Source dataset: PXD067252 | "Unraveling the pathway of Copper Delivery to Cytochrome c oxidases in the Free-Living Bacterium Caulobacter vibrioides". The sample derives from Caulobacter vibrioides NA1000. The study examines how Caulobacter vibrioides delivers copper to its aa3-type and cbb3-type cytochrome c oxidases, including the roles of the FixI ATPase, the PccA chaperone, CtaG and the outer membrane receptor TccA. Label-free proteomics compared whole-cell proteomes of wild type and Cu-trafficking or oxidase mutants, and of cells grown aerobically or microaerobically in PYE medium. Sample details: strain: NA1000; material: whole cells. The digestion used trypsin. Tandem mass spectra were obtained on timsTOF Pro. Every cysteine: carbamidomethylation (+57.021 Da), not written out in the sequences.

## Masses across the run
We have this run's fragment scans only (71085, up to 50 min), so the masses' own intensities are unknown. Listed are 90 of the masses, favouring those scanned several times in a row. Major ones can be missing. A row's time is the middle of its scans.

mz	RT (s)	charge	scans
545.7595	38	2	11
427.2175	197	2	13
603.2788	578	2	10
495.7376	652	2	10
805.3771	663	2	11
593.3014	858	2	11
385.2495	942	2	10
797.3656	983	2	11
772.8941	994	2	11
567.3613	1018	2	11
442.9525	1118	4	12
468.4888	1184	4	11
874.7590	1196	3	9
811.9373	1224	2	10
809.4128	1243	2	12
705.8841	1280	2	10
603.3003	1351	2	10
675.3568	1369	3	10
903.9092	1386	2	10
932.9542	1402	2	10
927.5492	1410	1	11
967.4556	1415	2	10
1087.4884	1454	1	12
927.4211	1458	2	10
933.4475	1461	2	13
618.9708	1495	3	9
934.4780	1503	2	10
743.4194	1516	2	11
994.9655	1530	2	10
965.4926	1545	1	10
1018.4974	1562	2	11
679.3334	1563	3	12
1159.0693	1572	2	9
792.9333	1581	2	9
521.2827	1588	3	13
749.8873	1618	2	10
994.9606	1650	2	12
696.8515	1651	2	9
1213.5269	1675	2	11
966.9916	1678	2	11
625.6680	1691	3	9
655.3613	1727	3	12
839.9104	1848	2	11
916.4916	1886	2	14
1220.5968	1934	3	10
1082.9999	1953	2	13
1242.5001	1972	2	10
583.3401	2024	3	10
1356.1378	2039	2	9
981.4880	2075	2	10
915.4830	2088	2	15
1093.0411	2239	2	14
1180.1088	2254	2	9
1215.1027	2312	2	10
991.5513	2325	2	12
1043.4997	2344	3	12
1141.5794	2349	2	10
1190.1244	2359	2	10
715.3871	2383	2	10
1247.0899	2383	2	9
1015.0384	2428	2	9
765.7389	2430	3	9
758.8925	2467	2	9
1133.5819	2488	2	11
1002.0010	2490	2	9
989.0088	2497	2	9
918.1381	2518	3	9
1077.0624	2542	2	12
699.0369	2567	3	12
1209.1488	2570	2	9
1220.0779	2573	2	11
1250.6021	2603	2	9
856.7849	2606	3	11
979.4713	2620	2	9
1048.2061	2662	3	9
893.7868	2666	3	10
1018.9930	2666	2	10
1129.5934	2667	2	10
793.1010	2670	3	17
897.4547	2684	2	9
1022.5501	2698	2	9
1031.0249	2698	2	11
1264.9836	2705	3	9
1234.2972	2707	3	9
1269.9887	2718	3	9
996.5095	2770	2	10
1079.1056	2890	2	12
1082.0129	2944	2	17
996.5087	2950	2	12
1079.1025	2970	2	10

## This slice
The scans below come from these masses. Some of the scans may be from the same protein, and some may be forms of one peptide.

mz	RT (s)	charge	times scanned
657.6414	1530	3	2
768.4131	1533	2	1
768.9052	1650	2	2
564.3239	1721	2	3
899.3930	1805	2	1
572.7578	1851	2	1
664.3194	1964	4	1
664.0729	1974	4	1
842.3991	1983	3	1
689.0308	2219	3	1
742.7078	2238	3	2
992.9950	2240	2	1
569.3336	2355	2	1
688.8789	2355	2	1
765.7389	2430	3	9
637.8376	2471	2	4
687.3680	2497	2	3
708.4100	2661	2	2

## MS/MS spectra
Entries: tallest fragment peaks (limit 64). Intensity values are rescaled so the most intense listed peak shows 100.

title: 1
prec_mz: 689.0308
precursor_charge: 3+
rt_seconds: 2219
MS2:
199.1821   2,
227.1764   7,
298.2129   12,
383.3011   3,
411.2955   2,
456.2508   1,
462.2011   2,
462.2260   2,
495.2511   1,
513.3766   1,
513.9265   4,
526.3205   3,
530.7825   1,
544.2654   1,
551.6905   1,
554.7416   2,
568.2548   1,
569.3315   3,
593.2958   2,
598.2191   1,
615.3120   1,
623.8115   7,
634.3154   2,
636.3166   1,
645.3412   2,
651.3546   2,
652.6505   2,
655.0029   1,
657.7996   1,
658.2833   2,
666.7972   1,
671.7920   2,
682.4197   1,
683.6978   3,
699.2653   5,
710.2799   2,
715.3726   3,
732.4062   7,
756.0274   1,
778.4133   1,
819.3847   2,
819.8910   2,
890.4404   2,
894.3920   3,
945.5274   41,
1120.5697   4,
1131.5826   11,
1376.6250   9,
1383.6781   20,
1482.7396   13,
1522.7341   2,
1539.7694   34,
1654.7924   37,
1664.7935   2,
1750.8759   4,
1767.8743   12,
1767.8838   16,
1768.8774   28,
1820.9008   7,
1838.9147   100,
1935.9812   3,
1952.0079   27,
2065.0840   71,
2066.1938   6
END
Ion assignments:
- y6, 732.4062
- y8 +GR, 945.5274
- y9++ +D, 530.7825
- y10 +A, 1131.5826
- y11++ +D, 623.8115
- y12 +H, 1383.6781
- y13 +V, 1482.7396
- y14 +G, 1539.7694
- y15 +D, 1654.7924
- y16 +L, 1767.8743
- y17 +A, 1838.9147
- y18 +L, 1952.0079
- b2 +LL, 227.1764
- b3 +A, 298.2129
- b4 +L, 411.2955
- b5 +D, 526.3205
- b7 +GV, 682.4197
- b11, 1120.5697
- y6-NH3, 715.3726
- y14-NH3, 1522.7341
- y15-NH3++, 819.3847
- y16-NH3, 1750.8759
- y17-H2O, 1820.9008
- a2, 199.1821
- a4, 383.3011
- precursor, 2065.0840
- y15-NH3++ 13C, 819.8910
Peptide: LLALDGVHDADGRPFALER
Confidence in the match: 0.99
Not ruled out: -
From: Histidine utilization repressor (CCNA_01013, A0A0H3C748)

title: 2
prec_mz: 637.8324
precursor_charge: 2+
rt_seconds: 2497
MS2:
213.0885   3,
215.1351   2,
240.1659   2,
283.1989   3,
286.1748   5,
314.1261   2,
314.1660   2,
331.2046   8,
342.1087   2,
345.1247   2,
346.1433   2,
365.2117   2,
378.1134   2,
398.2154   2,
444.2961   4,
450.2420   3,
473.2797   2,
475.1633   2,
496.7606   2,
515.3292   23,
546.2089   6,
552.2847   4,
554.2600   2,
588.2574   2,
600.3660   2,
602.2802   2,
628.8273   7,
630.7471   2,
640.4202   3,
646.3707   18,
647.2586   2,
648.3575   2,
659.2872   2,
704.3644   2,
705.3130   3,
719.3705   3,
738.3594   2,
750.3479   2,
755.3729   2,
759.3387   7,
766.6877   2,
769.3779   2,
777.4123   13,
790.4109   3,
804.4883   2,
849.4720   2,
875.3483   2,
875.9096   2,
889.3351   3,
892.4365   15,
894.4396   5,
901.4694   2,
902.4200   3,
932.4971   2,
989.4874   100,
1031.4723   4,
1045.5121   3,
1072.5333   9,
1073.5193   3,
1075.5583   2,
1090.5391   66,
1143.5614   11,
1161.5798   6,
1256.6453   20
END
Ion assignments:
- y3 +VGR, 331.2046
- y4 +L, 444.2961
- y5 +A, 515.3292
- y6 +M, 646.3707
- y7 +M, 777.4123
- y8 +D, 892.4365
- y9 +P, 989.4874
- y10 +T, 1090.5391
- y11 +A, 1161.5798
- b3 +IAT, 286.1748
- y10-H2O, 1072.5333
- y10-NH3, 1073.5193
- y11-H2O, 1143.5614
- b4-H2O, 365.2117
- precursor-H2O++, 628.8273
- PD internal, 213.0885
- DMM internal, 378.1134
- PDMMA internal, 546.2089
- PDMMAL internal, 659.2872
Peptide: IATPDMMALVGR
Confidence in the match: 0.99
Not ruled out: -
From: Large ribosomal subunit protein uL1 (rplA, B8H0P3)

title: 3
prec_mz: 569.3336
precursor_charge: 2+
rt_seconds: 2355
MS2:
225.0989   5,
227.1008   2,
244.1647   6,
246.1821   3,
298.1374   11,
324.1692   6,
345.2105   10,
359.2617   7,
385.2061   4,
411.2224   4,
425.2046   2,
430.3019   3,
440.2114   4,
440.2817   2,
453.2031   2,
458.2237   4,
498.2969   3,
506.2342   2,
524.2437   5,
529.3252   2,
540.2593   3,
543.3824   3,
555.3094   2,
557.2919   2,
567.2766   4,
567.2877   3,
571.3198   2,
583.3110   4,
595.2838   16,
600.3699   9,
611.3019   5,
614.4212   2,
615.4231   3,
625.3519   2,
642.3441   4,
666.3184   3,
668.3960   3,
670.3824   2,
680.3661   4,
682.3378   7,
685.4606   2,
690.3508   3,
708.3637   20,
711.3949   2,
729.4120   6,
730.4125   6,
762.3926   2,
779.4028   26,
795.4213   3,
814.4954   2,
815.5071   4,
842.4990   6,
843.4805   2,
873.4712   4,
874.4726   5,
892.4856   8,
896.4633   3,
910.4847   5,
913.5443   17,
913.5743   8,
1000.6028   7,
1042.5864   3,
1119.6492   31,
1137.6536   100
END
Ion assignments:
- y2 +VK, 246.1821
- y3 +L, 359.2617
- y4 +A, 430.3019
- y5 +I, 543.3824
- y6 +A, 614.4212
- y7 +A, 685.4606
- y8 +E, 814.4954
- y9 +V, 913.5743
- y10 +S, 1000.6028
- b2 +HS, 225.0989
- b3 +V, 324.1692
- b4 +E, 453.2031
- b5 +A, 524.2437
- b6 +A, 595.2838
- b7 +I, 708.3637
- b8 +A, 779.4028
- b9 +L, 892.4856
- b5-H2O, 506.2342
- b7-H2O, 690.3508
- b9-H2O, 874.4726
- a6, 567.2877
- a7, 680.3661
- precursor, 1137.6536
- EAAI internal, 385.2061
Peptide: HSVEAAIALVK
Confidence in the match: 0.99
Not ruled out: -
From: Large ribosomal subunit protein uL1 (rplA, B8H0P3)

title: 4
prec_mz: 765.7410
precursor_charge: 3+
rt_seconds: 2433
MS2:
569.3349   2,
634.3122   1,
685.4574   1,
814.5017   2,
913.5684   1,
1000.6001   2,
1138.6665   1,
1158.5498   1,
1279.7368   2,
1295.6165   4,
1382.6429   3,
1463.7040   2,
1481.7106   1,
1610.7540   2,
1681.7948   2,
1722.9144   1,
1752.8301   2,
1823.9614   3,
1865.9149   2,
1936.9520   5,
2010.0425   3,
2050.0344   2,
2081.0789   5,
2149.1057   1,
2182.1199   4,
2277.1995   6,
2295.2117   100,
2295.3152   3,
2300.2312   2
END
Compared with scan 3, this peptide measures about 1157.55 Da heavier. Recurring here: that scan's y7, y8, y9 and y10. Moved by the same mass: scan 3's b2 to 1382.6429 (b13 here), b3 to 1481.7106 (b14 here), b4 to 1610.7540 (b15 here), b5 to 1681.7948 (b16 here), b6 to 1752.8301 (b17 here).
Ion assignments:
- y7, 685.4574
- y8 +E, 814.5017
- y9 +V, 913.5684
- y10 +S, 1000.6001
- y11++ +H, 569.3349
- y13 +AA, 1279.7368
- y17, 1722.9144
- y18 +T, 1823.9614
- y19 +W, 2010.0425
- y20 +A, 2081.0789
- y21 +T, 2182.1199
- b11, 1158.5498
- b12 +H, 1295.6165
- b13 +S, 1382.6429
- b14 +V, 1481.7106
- b15 +E, 1610.7540
- b16 +A, 1681.7948
- b17 +A, 1752.8301
- b18 +I, 1865.9149
- b19 +A, 1936.9520
- b20 +L, 2050.0344
- b21 +V, 2149.1057
- b14-H2O, 1463.7040
- precursor, 2295.2117
Peptide: ITAWTGDRDAAHSVEAAIALVK
Confidence in the match: 0.99
Not ruled out: -
From: Large ribosomal subunit protein uL1 (rplA, B8H0P3)

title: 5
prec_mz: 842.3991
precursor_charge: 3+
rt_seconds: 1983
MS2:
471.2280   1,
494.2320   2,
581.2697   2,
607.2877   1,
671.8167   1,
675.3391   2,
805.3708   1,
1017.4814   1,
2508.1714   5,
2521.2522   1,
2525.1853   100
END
Ion assignments:
- y6, 675.3391
- b5, 494.2320
- b6 +S, 581.2697
- b11++, 607.2877
- b12++ +E, 671.8167
- precursor, 2525.1853
Peptide: IGADHSPYVICELSGNHNGSLER
Confidence in the match: 0.60
Not ruled out: -
From: NeuB-family N-acetylneuraminate synthase (CCNA_02961, A0A0H3CBW2), if the peptide is right

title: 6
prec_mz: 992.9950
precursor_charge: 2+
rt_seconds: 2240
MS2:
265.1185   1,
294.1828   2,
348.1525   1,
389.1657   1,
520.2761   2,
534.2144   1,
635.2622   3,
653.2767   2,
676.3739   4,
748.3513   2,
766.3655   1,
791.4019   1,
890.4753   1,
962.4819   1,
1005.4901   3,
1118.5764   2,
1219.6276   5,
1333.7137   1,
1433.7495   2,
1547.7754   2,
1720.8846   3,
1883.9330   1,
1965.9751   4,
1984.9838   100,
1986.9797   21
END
Ion assignments:
- y2 +FK, 294.1828
- y4 +PE, 520.2761
- y5 +R, 676.3739
- y6 +D, 791.4019
- y7 +V, 890.4753
- y8 +D, 1005.4901
- y9 +L, 1118.5764
- y10 +T, 1219.6276
- y12 +TI, 1433.7495
- y15 +TAD, 1720.8846
- y16 +Y, 1883.9330
- b2 +TY, 265.1185
- b6, 653.2767
- b7 +I, 766.3655
- b3-H2O, 348.1525
- b5-H2O, 534.2144
- b6-H2O, 635.2622
- b7-H2O, 748.3513
- b9-H2O, 962.4819
- precursor, 1984.9838
- TADT internal, 389.1657
Peptide: TYTADTITLDVDRPEFK
Confidence in the match: 0.99
Not ruled out: -
From: NeuB-family N-acetylneuraminate synthase (CCNA_02961, A0A0H3CBW2)

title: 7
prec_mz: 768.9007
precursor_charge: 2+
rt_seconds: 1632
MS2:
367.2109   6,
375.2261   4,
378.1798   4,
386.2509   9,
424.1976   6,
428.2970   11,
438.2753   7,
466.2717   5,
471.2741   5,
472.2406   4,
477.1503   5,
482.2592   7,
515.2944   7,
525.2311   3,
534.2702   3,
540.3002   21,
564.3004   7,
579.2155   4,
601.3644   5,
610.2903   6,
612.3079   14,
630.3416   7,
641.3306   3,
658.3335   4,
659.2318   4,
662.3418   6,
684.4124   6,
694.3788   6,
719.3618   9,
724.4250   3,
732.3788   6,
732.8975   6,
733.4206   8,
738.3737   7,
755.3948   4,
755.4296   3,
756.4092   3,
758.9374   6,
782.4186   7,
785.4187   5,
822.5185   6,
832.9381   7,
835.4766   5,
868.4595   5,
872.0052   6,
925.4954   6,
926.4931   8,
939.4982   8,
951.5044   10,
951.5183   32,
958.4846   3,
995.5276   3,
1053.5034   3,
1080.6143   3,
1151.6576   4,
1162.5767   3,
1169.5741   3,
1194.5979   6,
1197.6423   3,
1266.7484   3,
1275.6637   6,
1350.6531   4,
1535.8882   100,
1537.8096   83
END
Ion assignments:
- y3 +LDK, 375.2261
- y6 +PAD, 658.3335
- y7 +P, 755.3948
- y9 +GL, 925.4954
- y12 +PGN[Deamidated], 1194.5979
- b6, 612.3079
- b8 +GL, 782.4186
- b12, 1162.5767
- b13 +L, 1275.6637
- y4-H2O, 472.2406
- y7-NH3, 738.3737
Peptide: SVRPGN[Deamidated]GLPPADLDK
Confidence in the match: 0.70
Not ruled out: -
From: NeuB-family N-acetylneuraminate synthase (CCNA_02961, A0A0H3CBW2), if the peptide is right

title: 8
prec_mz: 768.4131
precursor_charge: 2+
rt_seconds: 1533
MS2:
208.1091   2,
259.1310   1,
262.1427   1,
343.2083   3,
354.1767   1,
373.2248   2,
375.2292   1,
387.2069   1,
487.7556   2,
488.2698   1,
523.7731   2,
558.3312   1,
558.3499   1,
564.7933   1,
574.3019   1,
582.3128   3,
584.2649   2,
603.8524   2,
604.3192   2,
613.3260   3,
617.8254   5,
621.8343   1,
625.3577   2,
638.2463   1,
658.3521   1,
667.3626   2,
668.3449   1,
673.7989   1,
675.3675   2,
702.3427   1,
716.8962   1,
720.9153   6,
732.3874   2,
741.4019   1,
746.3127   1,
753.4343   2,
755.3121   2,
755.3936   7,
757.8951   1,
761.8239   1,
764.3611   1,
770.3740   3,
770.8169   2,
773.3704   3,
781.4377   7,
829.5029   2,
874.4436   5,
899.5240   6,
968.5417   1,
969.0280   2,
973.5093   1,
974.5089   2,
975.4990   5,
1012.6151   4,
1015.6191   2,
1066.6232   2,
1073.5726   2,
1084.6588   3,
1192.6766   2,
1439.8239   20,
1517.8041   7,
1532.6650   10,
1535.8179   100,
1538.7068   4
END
Ion assignments:
- y2 +DK, 262.1427
- y3 +L, 375.2292
- y6 +PAD, 658.3521
- y7 +P, 755.3936
- y13++, 675.3675
- b3 +SVR, 343.2083
- b7, 668.3449
- b8 +L, 781.4377
- b10++ +PP, 488.2698
Peptide: SVRPGNGLPPADLDK
Confidence in the match: 0.90
Not ruled out: -
From: NeuB-family N-acetylneuraminate synthase (CCNA_02961, A0A0H3CBW2)

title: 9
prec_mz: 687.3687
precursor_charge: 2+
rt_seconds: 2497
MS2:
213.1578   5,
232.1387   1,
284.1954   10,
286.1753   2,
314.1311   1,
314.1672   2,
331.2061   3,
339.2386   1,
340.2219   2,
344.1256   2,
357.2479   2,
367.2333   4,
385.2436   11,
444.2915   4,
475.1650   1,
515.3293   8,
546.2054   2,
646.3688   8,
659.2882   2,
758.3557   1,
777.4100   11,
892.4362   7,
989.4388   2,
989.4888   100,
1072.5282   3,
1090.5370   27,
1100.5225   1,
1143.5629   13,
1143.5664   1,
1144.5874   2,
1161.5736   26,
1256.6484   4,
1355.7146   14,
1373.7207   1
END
Compared with scan 2, this peptide measures about 99.07 Da heavier. Recurring here: scan 2's y4, y5, y6, y7, y8, y9, y10 and y11. Moved by the same mass: that scan's b3 to 385.2436 (b4 here).
Ion assignments:
- y2 +GR, 232.1387
- y3 +V, 331.2061
- y4 +L, 444.2915
- y5 +A, 515.3293
- y6 +M, 646.3688
- y7 +M, 777.4100
- y8 +D, 892.4362
- y9 +P, 989.4888
- y10 +T, 1090.5370
- y11 +A, 1161.5736
- b2 +VI, 213.1578
- b3 +A, 284.1954
- b4 +T, 385.2436
- y10-H2O, 1072.5282
- y11-H2O, 1143.5664
- y12-H2O, 1256.6484
- b4-H2O, 367.2333
- a4, 357.2479
- precursor, 1373.7207
- IAT internal, 286.1753
- TPD internal, 314.1311
- PDM internal, 344.1256
- PDMM internal, 475.1650
- PDMMA internal, 546.2054
- PDMMAL internal, 659.2882
Peptide: VIATPDMMALVGR
Confidence in the match: 0.99
Not ruled out: -
From: Large ribosomal subunit protein uL1 (rplA, B8H0P3)

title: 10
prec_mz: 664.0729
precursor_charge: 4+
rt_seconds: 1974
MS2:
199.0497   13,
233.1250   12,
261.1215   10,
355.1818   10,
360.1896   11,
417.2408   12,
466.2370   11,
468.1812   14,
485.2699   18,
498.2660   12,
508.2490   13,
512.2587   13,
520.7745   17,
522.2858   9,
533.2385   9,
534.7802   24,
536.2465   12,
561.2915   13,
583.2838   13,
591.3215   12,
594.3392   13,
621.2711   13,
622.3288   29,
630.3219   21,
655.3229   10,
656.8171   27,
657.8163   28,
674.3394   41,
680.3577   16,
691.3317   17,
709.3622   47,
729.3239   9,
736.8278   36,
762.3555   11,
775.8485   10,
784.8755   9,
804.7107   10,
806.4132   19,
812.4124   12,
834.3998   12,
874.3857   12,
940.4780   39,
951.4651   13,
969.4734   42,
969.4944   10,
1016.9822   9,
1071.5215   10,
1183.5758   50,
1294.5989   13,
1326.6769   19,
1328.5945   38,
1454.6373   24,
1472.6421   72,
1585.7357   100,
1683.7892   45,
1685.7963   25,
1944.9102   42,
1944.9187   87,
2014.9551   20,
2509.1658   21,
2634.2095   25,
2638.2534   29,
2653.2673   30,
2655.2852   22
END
Ion assignments:
- y3 +LER, 417.2408
- y5 +GS, 561.2915
- y7 +HN, 812.4124
- y11, 1183.5758
- y12++ +E, 656.8171
- y13 +C, 1472.6421
- y13++, 736.8278
- y14 +I, 1585.7357
- y17 +PYV, 1944.9187
- y22+++, 804.7107
- b5, 485.2699
- b6 +H, 622.3288
- b7 +S, 709.3622
- b7++, 355.1818
- b8 +P, 806.4132
- b9 +Y, 969.4734
- b10++ +V, 534.7802
- b11++ +I, 591.3215
- y11-H2O++, 583.2838
- y12-H2O, 1294.5989
- y13-H2O, 1454.6373
- y15-NH3++, 834.3998
- y18-NH3, 2014.9551
- b9-H2O, 951.4651
- precursor, 2653.2673
- PY internal, 261.1215
- PYV internal, 360.1896
Peptide: KIGADHSPYVICELSGNHNGSLER
Confidence in the match: 0.99
Not ruled out: -
From: NeuB-family N-acetylneuraminate synthase (CCNA_02961, A0A0H3CBW2)

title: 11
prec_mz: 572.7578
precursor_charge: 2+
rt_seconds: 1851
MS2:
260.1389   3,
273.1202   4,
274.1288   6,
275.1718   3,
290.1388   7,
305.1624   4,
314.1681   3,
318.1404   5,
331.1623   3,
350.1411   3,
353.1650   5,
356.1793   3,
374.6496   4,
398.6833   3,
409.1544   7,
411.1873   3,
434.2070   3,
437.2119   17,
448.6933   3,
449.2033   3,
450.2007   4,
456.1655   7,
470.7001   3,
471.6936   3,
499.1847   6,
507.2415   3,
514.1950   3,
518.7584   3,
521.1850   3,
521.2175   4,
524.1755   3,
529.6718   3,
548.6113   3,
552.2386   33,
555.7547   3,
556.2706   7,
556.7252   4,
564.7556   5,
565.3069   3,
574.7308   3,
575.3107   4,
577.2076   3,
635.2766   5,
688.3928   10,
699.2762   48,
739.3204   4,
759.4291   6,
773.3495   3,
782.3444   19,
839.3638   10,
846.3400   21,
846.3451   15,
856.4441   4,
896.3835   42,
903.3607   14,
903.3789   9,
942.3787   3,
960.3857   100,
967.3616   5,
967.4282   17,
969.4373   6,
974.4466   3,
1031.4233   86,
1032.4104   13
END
Ion assignments:
- y3 +FDR, 437.2119
- y4 +D, 552.2386
- y5 +M[Oxidation], 699.2762
- y5++, 350.1411
- y6 +F, 846.3451
- y7 +G, 903.3607
- y8 +G, 960.3857
- y9 +A, 1031.4233
- y2-NH3, 273.1202
- y5-CH4SO, 635.2766
- y5-CH4SO++, 318.1404
- y6-CH4SO, 782.3444
- y7-CH4SO, 839.3638
- y8-CH4SO, 896.3835
- y8-H2O, 942.3787
- y8-H2O++, 471.6936
- y9-CH4SO, 967.4282
- GGFM[Oxidation] internal, 409.1544
Peptide: IAGGFM[Oxidation]DFDR
Confidence in the match: 0.99
Not ruled out: -
From: Large ribosomal subunit protein uL1 (rplA, B8H0P3)

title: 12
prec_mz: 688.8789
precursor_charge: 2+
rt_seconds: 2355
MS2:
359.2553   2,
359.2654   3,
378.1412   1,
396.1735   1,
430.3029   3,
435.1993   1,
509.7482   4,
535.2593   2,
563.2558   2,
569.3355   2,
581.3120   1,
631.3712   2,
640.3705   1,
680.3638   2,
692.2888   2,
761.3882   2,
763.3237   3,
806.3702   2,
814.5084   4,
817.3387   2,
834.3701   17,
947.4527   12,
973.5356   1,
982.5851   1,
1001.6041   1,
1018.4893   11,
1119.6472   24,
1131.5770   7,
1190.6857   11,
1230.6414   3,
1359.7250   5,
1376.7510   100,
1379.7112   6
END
Ion assignments: none made
Peptide: not identified

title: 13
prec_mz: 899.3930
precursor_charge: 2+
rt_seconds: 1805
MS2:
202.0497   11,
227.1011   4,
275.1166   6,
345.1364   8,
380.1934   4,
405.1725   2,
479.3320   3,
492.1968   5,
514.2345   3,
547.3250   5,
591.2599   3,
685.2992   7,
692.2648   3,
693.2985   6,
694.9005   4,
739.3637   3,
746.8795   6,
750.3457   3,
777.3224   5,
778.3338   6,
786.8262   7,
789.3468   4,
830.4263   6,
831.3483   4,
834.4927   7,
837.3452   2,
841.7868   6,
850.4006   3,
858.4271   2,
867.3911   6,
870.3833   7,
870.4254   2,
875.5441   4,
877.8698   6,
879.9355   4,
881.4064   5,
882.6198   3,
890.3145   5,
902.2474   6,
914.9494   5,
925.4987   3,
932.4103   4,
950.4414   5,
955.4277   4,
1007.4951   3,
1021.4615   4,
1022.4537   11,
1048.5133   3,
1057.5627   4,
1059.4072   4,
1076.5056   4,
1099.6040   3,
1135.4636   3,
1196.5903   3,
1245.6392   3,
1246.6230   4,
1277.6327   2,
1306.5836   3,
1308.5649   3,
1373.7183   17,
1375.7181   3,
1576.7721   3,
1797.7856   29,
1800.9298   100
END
Ion assignments:
- y9, 950.4414
- y10 +A, 1021.4615
- y13 +VDA, 1306.5836
- b4, 492.1968
- b5 +V, 591.2599
- b7 +DA, 777.3224
- b11, 1135.4636
- y9-H2O, 932.4103
- precursor-CH4SO++, 867.3911
Peptide: CLAM[Oxidation]VDAAADTGCDAIK
Confidence in the match: 0.90
Not ruled out: -
From: NeuB-family N-acetylneuraminate synthase (CCNA_02961, A0A0H3CBW2)

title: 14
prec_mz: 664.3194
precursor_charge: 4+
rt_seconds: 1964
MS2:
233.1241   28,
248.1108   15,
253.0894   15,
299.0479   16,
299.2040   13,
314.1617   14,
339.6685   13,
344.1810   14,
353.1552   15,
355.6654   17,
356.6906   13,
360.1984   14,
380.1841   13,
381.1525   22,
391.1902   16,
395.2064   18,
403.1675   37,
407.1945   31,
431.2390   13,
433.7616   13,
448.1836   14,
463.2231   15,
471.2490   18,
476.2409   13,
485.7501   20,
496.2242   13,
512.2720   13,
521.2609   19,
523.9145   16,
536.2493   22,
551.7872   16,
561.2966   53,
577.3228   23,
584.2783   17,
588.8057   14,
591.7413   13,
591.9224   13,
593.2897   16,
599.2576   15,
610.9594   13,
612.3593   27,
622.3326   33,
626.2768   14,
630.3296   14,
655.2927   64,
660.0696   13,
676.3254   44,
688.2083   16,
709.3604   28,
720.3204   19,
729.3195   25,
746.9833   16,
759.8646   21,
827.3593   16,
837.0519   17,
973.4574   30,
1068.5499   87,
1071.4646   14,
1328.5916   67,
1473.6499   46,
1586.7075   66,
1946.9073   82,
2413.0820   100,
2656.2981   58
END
Relative to scan 10, the neutral mass is about 0.99 Da heavier. Shared peaks include that scan's b6, b7 and y5. Moved by the same mass: that scan's y13 to 1473.6499, y14 to 1586.7075.
Ion assignments:
- y5, 561.2966
- y6 +N[Deamidated], 676.3254
- y7++ +H, 407.1945
- y10 +SGN, 1071.4646
- y10++, 536.2493
- y13 +CEL, 1473.6499
- y14 +I, 1586.7075
- y17++ +PYV, 973.4574
- y22, 2413.0820
- b3 +KIG, 299.2040
- b6 +ADH, 622.3326
- b7 +S, 709.3604
- b10 +PYV, 1068.5499
- y11-NH3++, 584.2783
- b9-H2O++, 476.2409
- precursor-NH3++++, 660.0696
- GADH internal, 381.1525
- ICE internal, 403.1675
Peptide: KIGADHSPYVICELSGNHN[Deamidated]GSLER
Confidence in the match: 0.90
Not ruled out: -
From: NeuB-family N-acetylneuraminate synthase (CCNA_02961, A0A0H3CBW2)

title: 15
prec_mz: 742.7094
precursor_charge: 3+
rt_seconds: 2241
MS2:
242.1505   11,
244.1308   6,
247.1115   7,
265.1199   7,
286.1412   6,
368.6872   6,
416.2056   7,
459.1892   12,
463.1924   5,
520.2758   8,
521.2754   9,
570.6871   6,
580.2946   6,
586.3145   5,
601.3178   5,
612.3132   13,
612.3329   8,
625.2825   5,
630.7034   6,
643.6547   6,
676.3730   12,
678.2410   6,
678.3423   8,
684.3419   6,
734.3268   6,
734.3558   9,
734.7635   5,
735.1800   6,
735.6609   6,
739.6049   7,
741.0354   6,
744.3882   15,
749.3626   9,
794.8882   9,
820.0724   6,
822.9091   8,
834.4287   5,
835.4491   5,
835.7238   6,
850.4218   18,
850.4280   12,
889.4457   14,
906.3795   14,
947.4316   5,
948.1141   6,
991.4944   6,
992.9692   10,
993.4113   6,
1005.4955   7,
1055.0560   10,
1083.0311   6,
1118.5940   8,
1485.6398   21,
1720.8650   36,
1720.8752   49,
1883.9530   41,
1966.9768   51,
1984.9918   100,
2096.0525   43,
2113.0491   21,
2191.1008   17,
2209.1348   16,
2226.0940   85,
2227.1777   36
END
Relative to scan 6, the neutral mass is about 241.13 Da heavier. Recurring here: that scan's y4, y5, y8, y9, y15 and y16.
Ion assignments:
- y4, 520.2758
- y5 +R, 676.3730
- y8 +DVD, 1005.4955
- y9 +L, 1118.5940
- y15, 1720.8752
- y16 +Y, 1883.9530
- y17 +T, 1984.9918
- y18 +Q, 2113.0491
- b2 +IQ, 242.1505
- b6, 678.3423
- y10-H2O++, 601.3178
- y17-H2O, 1966.9768
- y18-NH3, 2096.0525
Peptide: IQTYTADTITLDVDRPEFK
Confidence in the match: 0.90
Not ruled out: -
From: NeuB-family N-acetylneuraminate synthase (CCNA_02961, A0A0H3CBW2)

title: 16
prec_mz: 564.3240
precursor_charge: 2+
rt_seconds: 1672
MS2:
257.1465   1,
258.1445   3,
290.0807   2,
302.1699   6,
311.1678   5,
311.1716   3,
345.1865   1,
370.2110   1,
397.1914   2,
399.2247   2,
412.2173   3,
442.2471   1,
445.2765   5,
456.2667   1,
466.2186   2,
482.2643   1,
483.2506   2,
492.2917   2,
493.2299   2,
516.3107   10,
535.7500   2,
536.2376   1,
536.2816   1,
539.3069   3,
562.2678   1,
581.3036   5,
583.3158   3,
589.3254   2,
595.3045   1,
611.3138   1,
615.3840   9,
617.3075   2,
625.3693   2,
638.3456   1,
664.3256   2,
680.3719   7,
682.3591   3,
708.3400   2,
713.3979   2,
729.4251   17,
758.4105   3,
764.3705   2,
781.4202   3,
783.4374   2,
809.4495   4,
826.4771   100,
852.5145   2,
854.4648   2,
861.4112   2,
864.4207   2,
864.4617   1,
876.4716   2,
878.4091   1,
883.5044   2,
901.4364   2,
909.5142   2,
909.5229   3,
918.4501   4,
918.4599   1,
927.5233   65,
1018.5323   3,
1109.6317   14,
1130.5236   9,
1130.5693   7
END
Ion assignments:
- y4, 445.2765
- y5 +A, 516.3107
- y6 +V, 615.3840
- y7 +N, 729.4251
- y8 +P, 826.4771
- y9 +T, 927.5233
- b3 +TVT, 302.1699
- b4 +P, 399.2247
- y8-NH3, 809.4495
- y9-H2O, 909.5142
- b6-NH3, 595.3045
- b9-H2O, 864.4617
- PNV internal, 311.1716
- VAQA internal, 370.2110
- VTPN internal, 412.2173
- PNVAQA internal, 581.3036
Peptide: TVTPNVAQAVK
Confidence in the match: 0.99
Not ruled out: -
From: Large ribosomal subunit protein uL1 (rplA, B8H0P3)

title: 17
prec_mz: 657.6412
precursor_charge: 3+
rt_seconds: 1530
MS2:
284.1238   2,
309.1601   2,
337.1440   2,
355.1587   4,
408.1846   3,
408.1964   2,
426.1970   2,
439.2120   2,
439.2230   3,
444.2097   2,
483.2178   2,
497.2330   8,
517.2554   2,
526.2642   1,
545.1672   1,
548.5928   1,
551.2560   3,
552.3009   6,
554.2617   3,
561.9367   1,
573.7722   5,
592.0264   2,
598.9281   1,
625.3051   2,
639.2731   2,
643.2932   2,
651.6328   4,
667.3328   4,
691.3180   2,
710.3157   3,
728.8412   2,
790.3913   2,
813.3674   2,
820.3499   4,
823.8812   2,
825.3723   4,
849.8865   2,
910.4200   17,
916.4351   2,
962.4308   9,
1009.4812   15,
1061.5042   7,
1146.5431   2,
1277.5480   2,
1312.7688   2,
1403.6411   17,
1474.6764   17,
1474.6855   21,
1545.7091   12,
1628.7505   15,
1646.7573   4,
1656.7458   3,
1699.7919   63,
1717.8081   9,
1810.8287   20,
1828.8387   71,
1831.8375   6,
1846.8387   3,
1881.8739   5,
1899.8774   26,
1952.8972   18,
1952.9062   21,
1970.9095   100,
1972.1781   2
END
Ion assignments:
- y3 +YEK, 439.2230
- y4 +L, 552.3009
- y5 +D, 667.3328
- y8 +GAD, 910.4200
- y9 +V, 1009.4812
- y10 +H, 1146.5431
- y10++, 573.7722
- y13 +GAE, 1403.6411
- y14 +A, 1474.6764
- y15 +A, 1545.7091
- y16 +T, 1646.7573
- y16++, 823.8812
- y17 +A, 1717.8081
- y18 +E[Dehydrated], 1828.8387
- y19 +A, 1899.8774
- b5, 426.1970
- b6 +A, 497.2330
- b8 +AG, 625.3051
- b10 +AE, 825.3723
- b11 +H, 962.4308
- b12 +V, 1061.5042
- b16++, 710.3157
- y14-H2O++, 728.8412
- y16-H2O, 1628.7505
- y17-H2O, 1699.7919
- y18-H2O, 1810.8287
- y19-H2O, 1881.8739
- b5-H2O, 408.1846
- precursor-H2O+++, 651.6328
- precursor, 1970.9095
- E[Dehydrated]AT internal, 284.1238
- AE[Dehydrated]AT internal, 355.1587
Peptide: AAE[Dehydrated]ATAAGAEHVGADDLYEK
Confidence in the match: 0.75
Not ruled out: AAEAT[Dehydrated]AAGAEHVGADDLYEK (prob. 0.05)
Localization is not certain.
From: Large ribosomal subunit protein uL1 (rplA, B8H0P3)

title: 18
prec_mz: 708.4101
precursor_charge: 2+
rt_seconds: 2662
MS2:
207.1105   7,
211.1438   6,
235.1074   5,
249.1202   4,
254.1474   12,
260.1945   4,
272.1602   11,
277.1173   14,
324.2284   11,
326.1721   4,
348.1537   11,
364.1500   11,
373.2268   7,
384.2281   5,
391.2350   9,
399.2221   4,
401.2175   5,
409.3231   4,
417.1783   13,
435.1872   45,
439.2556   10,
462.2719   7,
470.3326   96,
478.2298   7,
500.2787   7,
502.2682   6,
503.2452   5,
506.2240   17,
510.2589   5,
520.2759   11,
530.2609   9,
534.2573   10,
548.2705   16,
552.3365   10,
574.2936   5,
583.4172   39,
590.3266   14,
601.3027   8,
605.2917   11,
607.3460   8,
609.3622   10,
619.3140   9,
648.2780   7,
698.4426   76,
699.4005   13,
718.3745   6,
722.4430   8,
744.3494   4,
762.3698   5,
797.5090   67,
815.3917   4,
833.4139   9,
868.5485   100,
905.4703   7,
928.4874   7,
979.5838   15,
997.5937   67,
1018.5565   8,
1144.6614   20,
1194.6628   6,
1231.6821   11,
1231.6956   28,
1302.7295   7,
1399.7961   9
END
Ion assignments:
- y2 +IK, 260.1945
- y4 +PL, 470.3326
- y5 +L, 583.4172
- y6 +D, 698.4426
- y7 +V, 797.5090
- y8 +A, 868.5485
- y9 +E, 997.5937
- y10 +F, 1144.6614
- y11 +S, 1231.6956
- y12 +A, 1302.7295
- b3 +IAS, 272.1602
- b5 +FE, 548.2705
- b6 +A, 619.3140
- b7 +V, 718.3745
- y9-H2O, 979.5838
- y11-H2O++, 607.3460
- b3-H2O, 254.1474
- b4-H2O, 401.2175
- b5-H2O, 530.2609
- b6-H2O, 601.3027
- b8-H2O, 815.3917
- b9-H2O, 928.4874
- a5, 520.2759
- precursor-H2O++, 699.4005
- SF-CO internal, 207.1105
- LP internal, 211.1438
- SF internal, 235.1074
- FE internal, 277.1173
- LPL internal, 324.2284
- DLP internal, 326.1721
- FEA internal, 348.1537
- SFE internal, 364.1500
- AVDL internal, 399.2221
- ASFE internal, 435.1872
- DLPL internal, 439.2556
Peptide: IASFEAVDLPLIK
Confidence in the match: 0.99
Not ruled out: -
From: NeuB-family N-acetylneuraminate synthase (CCNA_02961, A0A0H3CBW2)

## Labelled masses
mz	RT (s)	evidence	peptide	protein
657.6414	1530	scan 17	AAE[Dehydrated]ATAAGAEHVGADDLYEK (site uncertain)	rplA
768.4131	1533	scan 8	SVRPGNGLPPADLDK	NeuB-family N-acetylneuraminate synthase (A0A0H3CBW2)
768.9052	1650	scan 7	SVRPGN[Deamidated]GLPPADLDK (uncertain)	NeuB-family N-acetylneuraminate synthase (A0A0H3CBW2), if the peptide is right
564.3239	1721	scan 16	TVTPNVAQAVK	rplA
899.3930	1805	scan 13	CLAM[Oxidation]VDAAADTGCDAIK	NeuB-family N-acetylneuraminate synthase (A0A0H3CBW2)
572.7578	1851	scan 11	IAGGFM[Oxidation]DFDR	rplA
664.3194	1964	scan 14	KIGADHSPYVICELSGNHN[Deamidated]GSLER	NeuB-family N-acetylneuraminate synthase (A0A0H3CBW2)
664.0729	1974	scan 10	KIGADHSPYVICELSGNHNGSLER	NeuB-family N-acetylneuraminate synthase (A0A0H3CBW2)
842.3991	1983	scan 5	IGADHSPYVICELSGNHNGSLER (uncertain)	NeuB-family N-acetylneuraminate synthase (A0A0H3CBW2), if the peptide is right
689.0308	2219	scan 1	LLALDGVHDADGRPFALER	Histidine utilization repressor (A0A0H3C748)
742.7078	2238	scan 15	IQTYTADTITLDVDRPEFK	NeuB-family N-acetylneuraminate synthase (A0A0H3CBW2)
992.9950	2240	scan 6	TYTADTITLDVDRPEFK	NeuB-family N-acetylneuraminate synthase (A0A0H3CBW2)
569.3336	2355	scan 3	HSVEAAIALVK	rplA
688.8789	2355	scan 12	unassigned	-
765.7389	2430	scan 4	ITAWTGDRDAAHSVEAAIALVK	rplA
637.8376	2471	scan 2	IATPDMMALVGR	rplA
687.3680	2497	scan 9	VIATPDMMALVGR	rplA
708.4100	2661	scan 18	IASFEAVDLPLIK	NeuB-family N-acetylneuraminate synthase (A0A0H3CBW2)

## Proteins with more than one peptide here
- Scans 2, 3, 4, 9, 11, 16 and 17: 7 peptides of Large ribosomal subunit protein uL1 (rplA, B8H0P3). These scans cover residues 8-29, 82-124 and 142-152 of its 229 residues.
- Scans 6, 8, 10, 13, 14, 15 and 18: 6 peptides of NeuB-family N-acetylneuraminate synthase (CCNA_02961, A0A0H3CBW2). These scans cover residues 18-77, 139-151 and 320-334 of its 356 residues. Scans 5 and 7 may belong here too.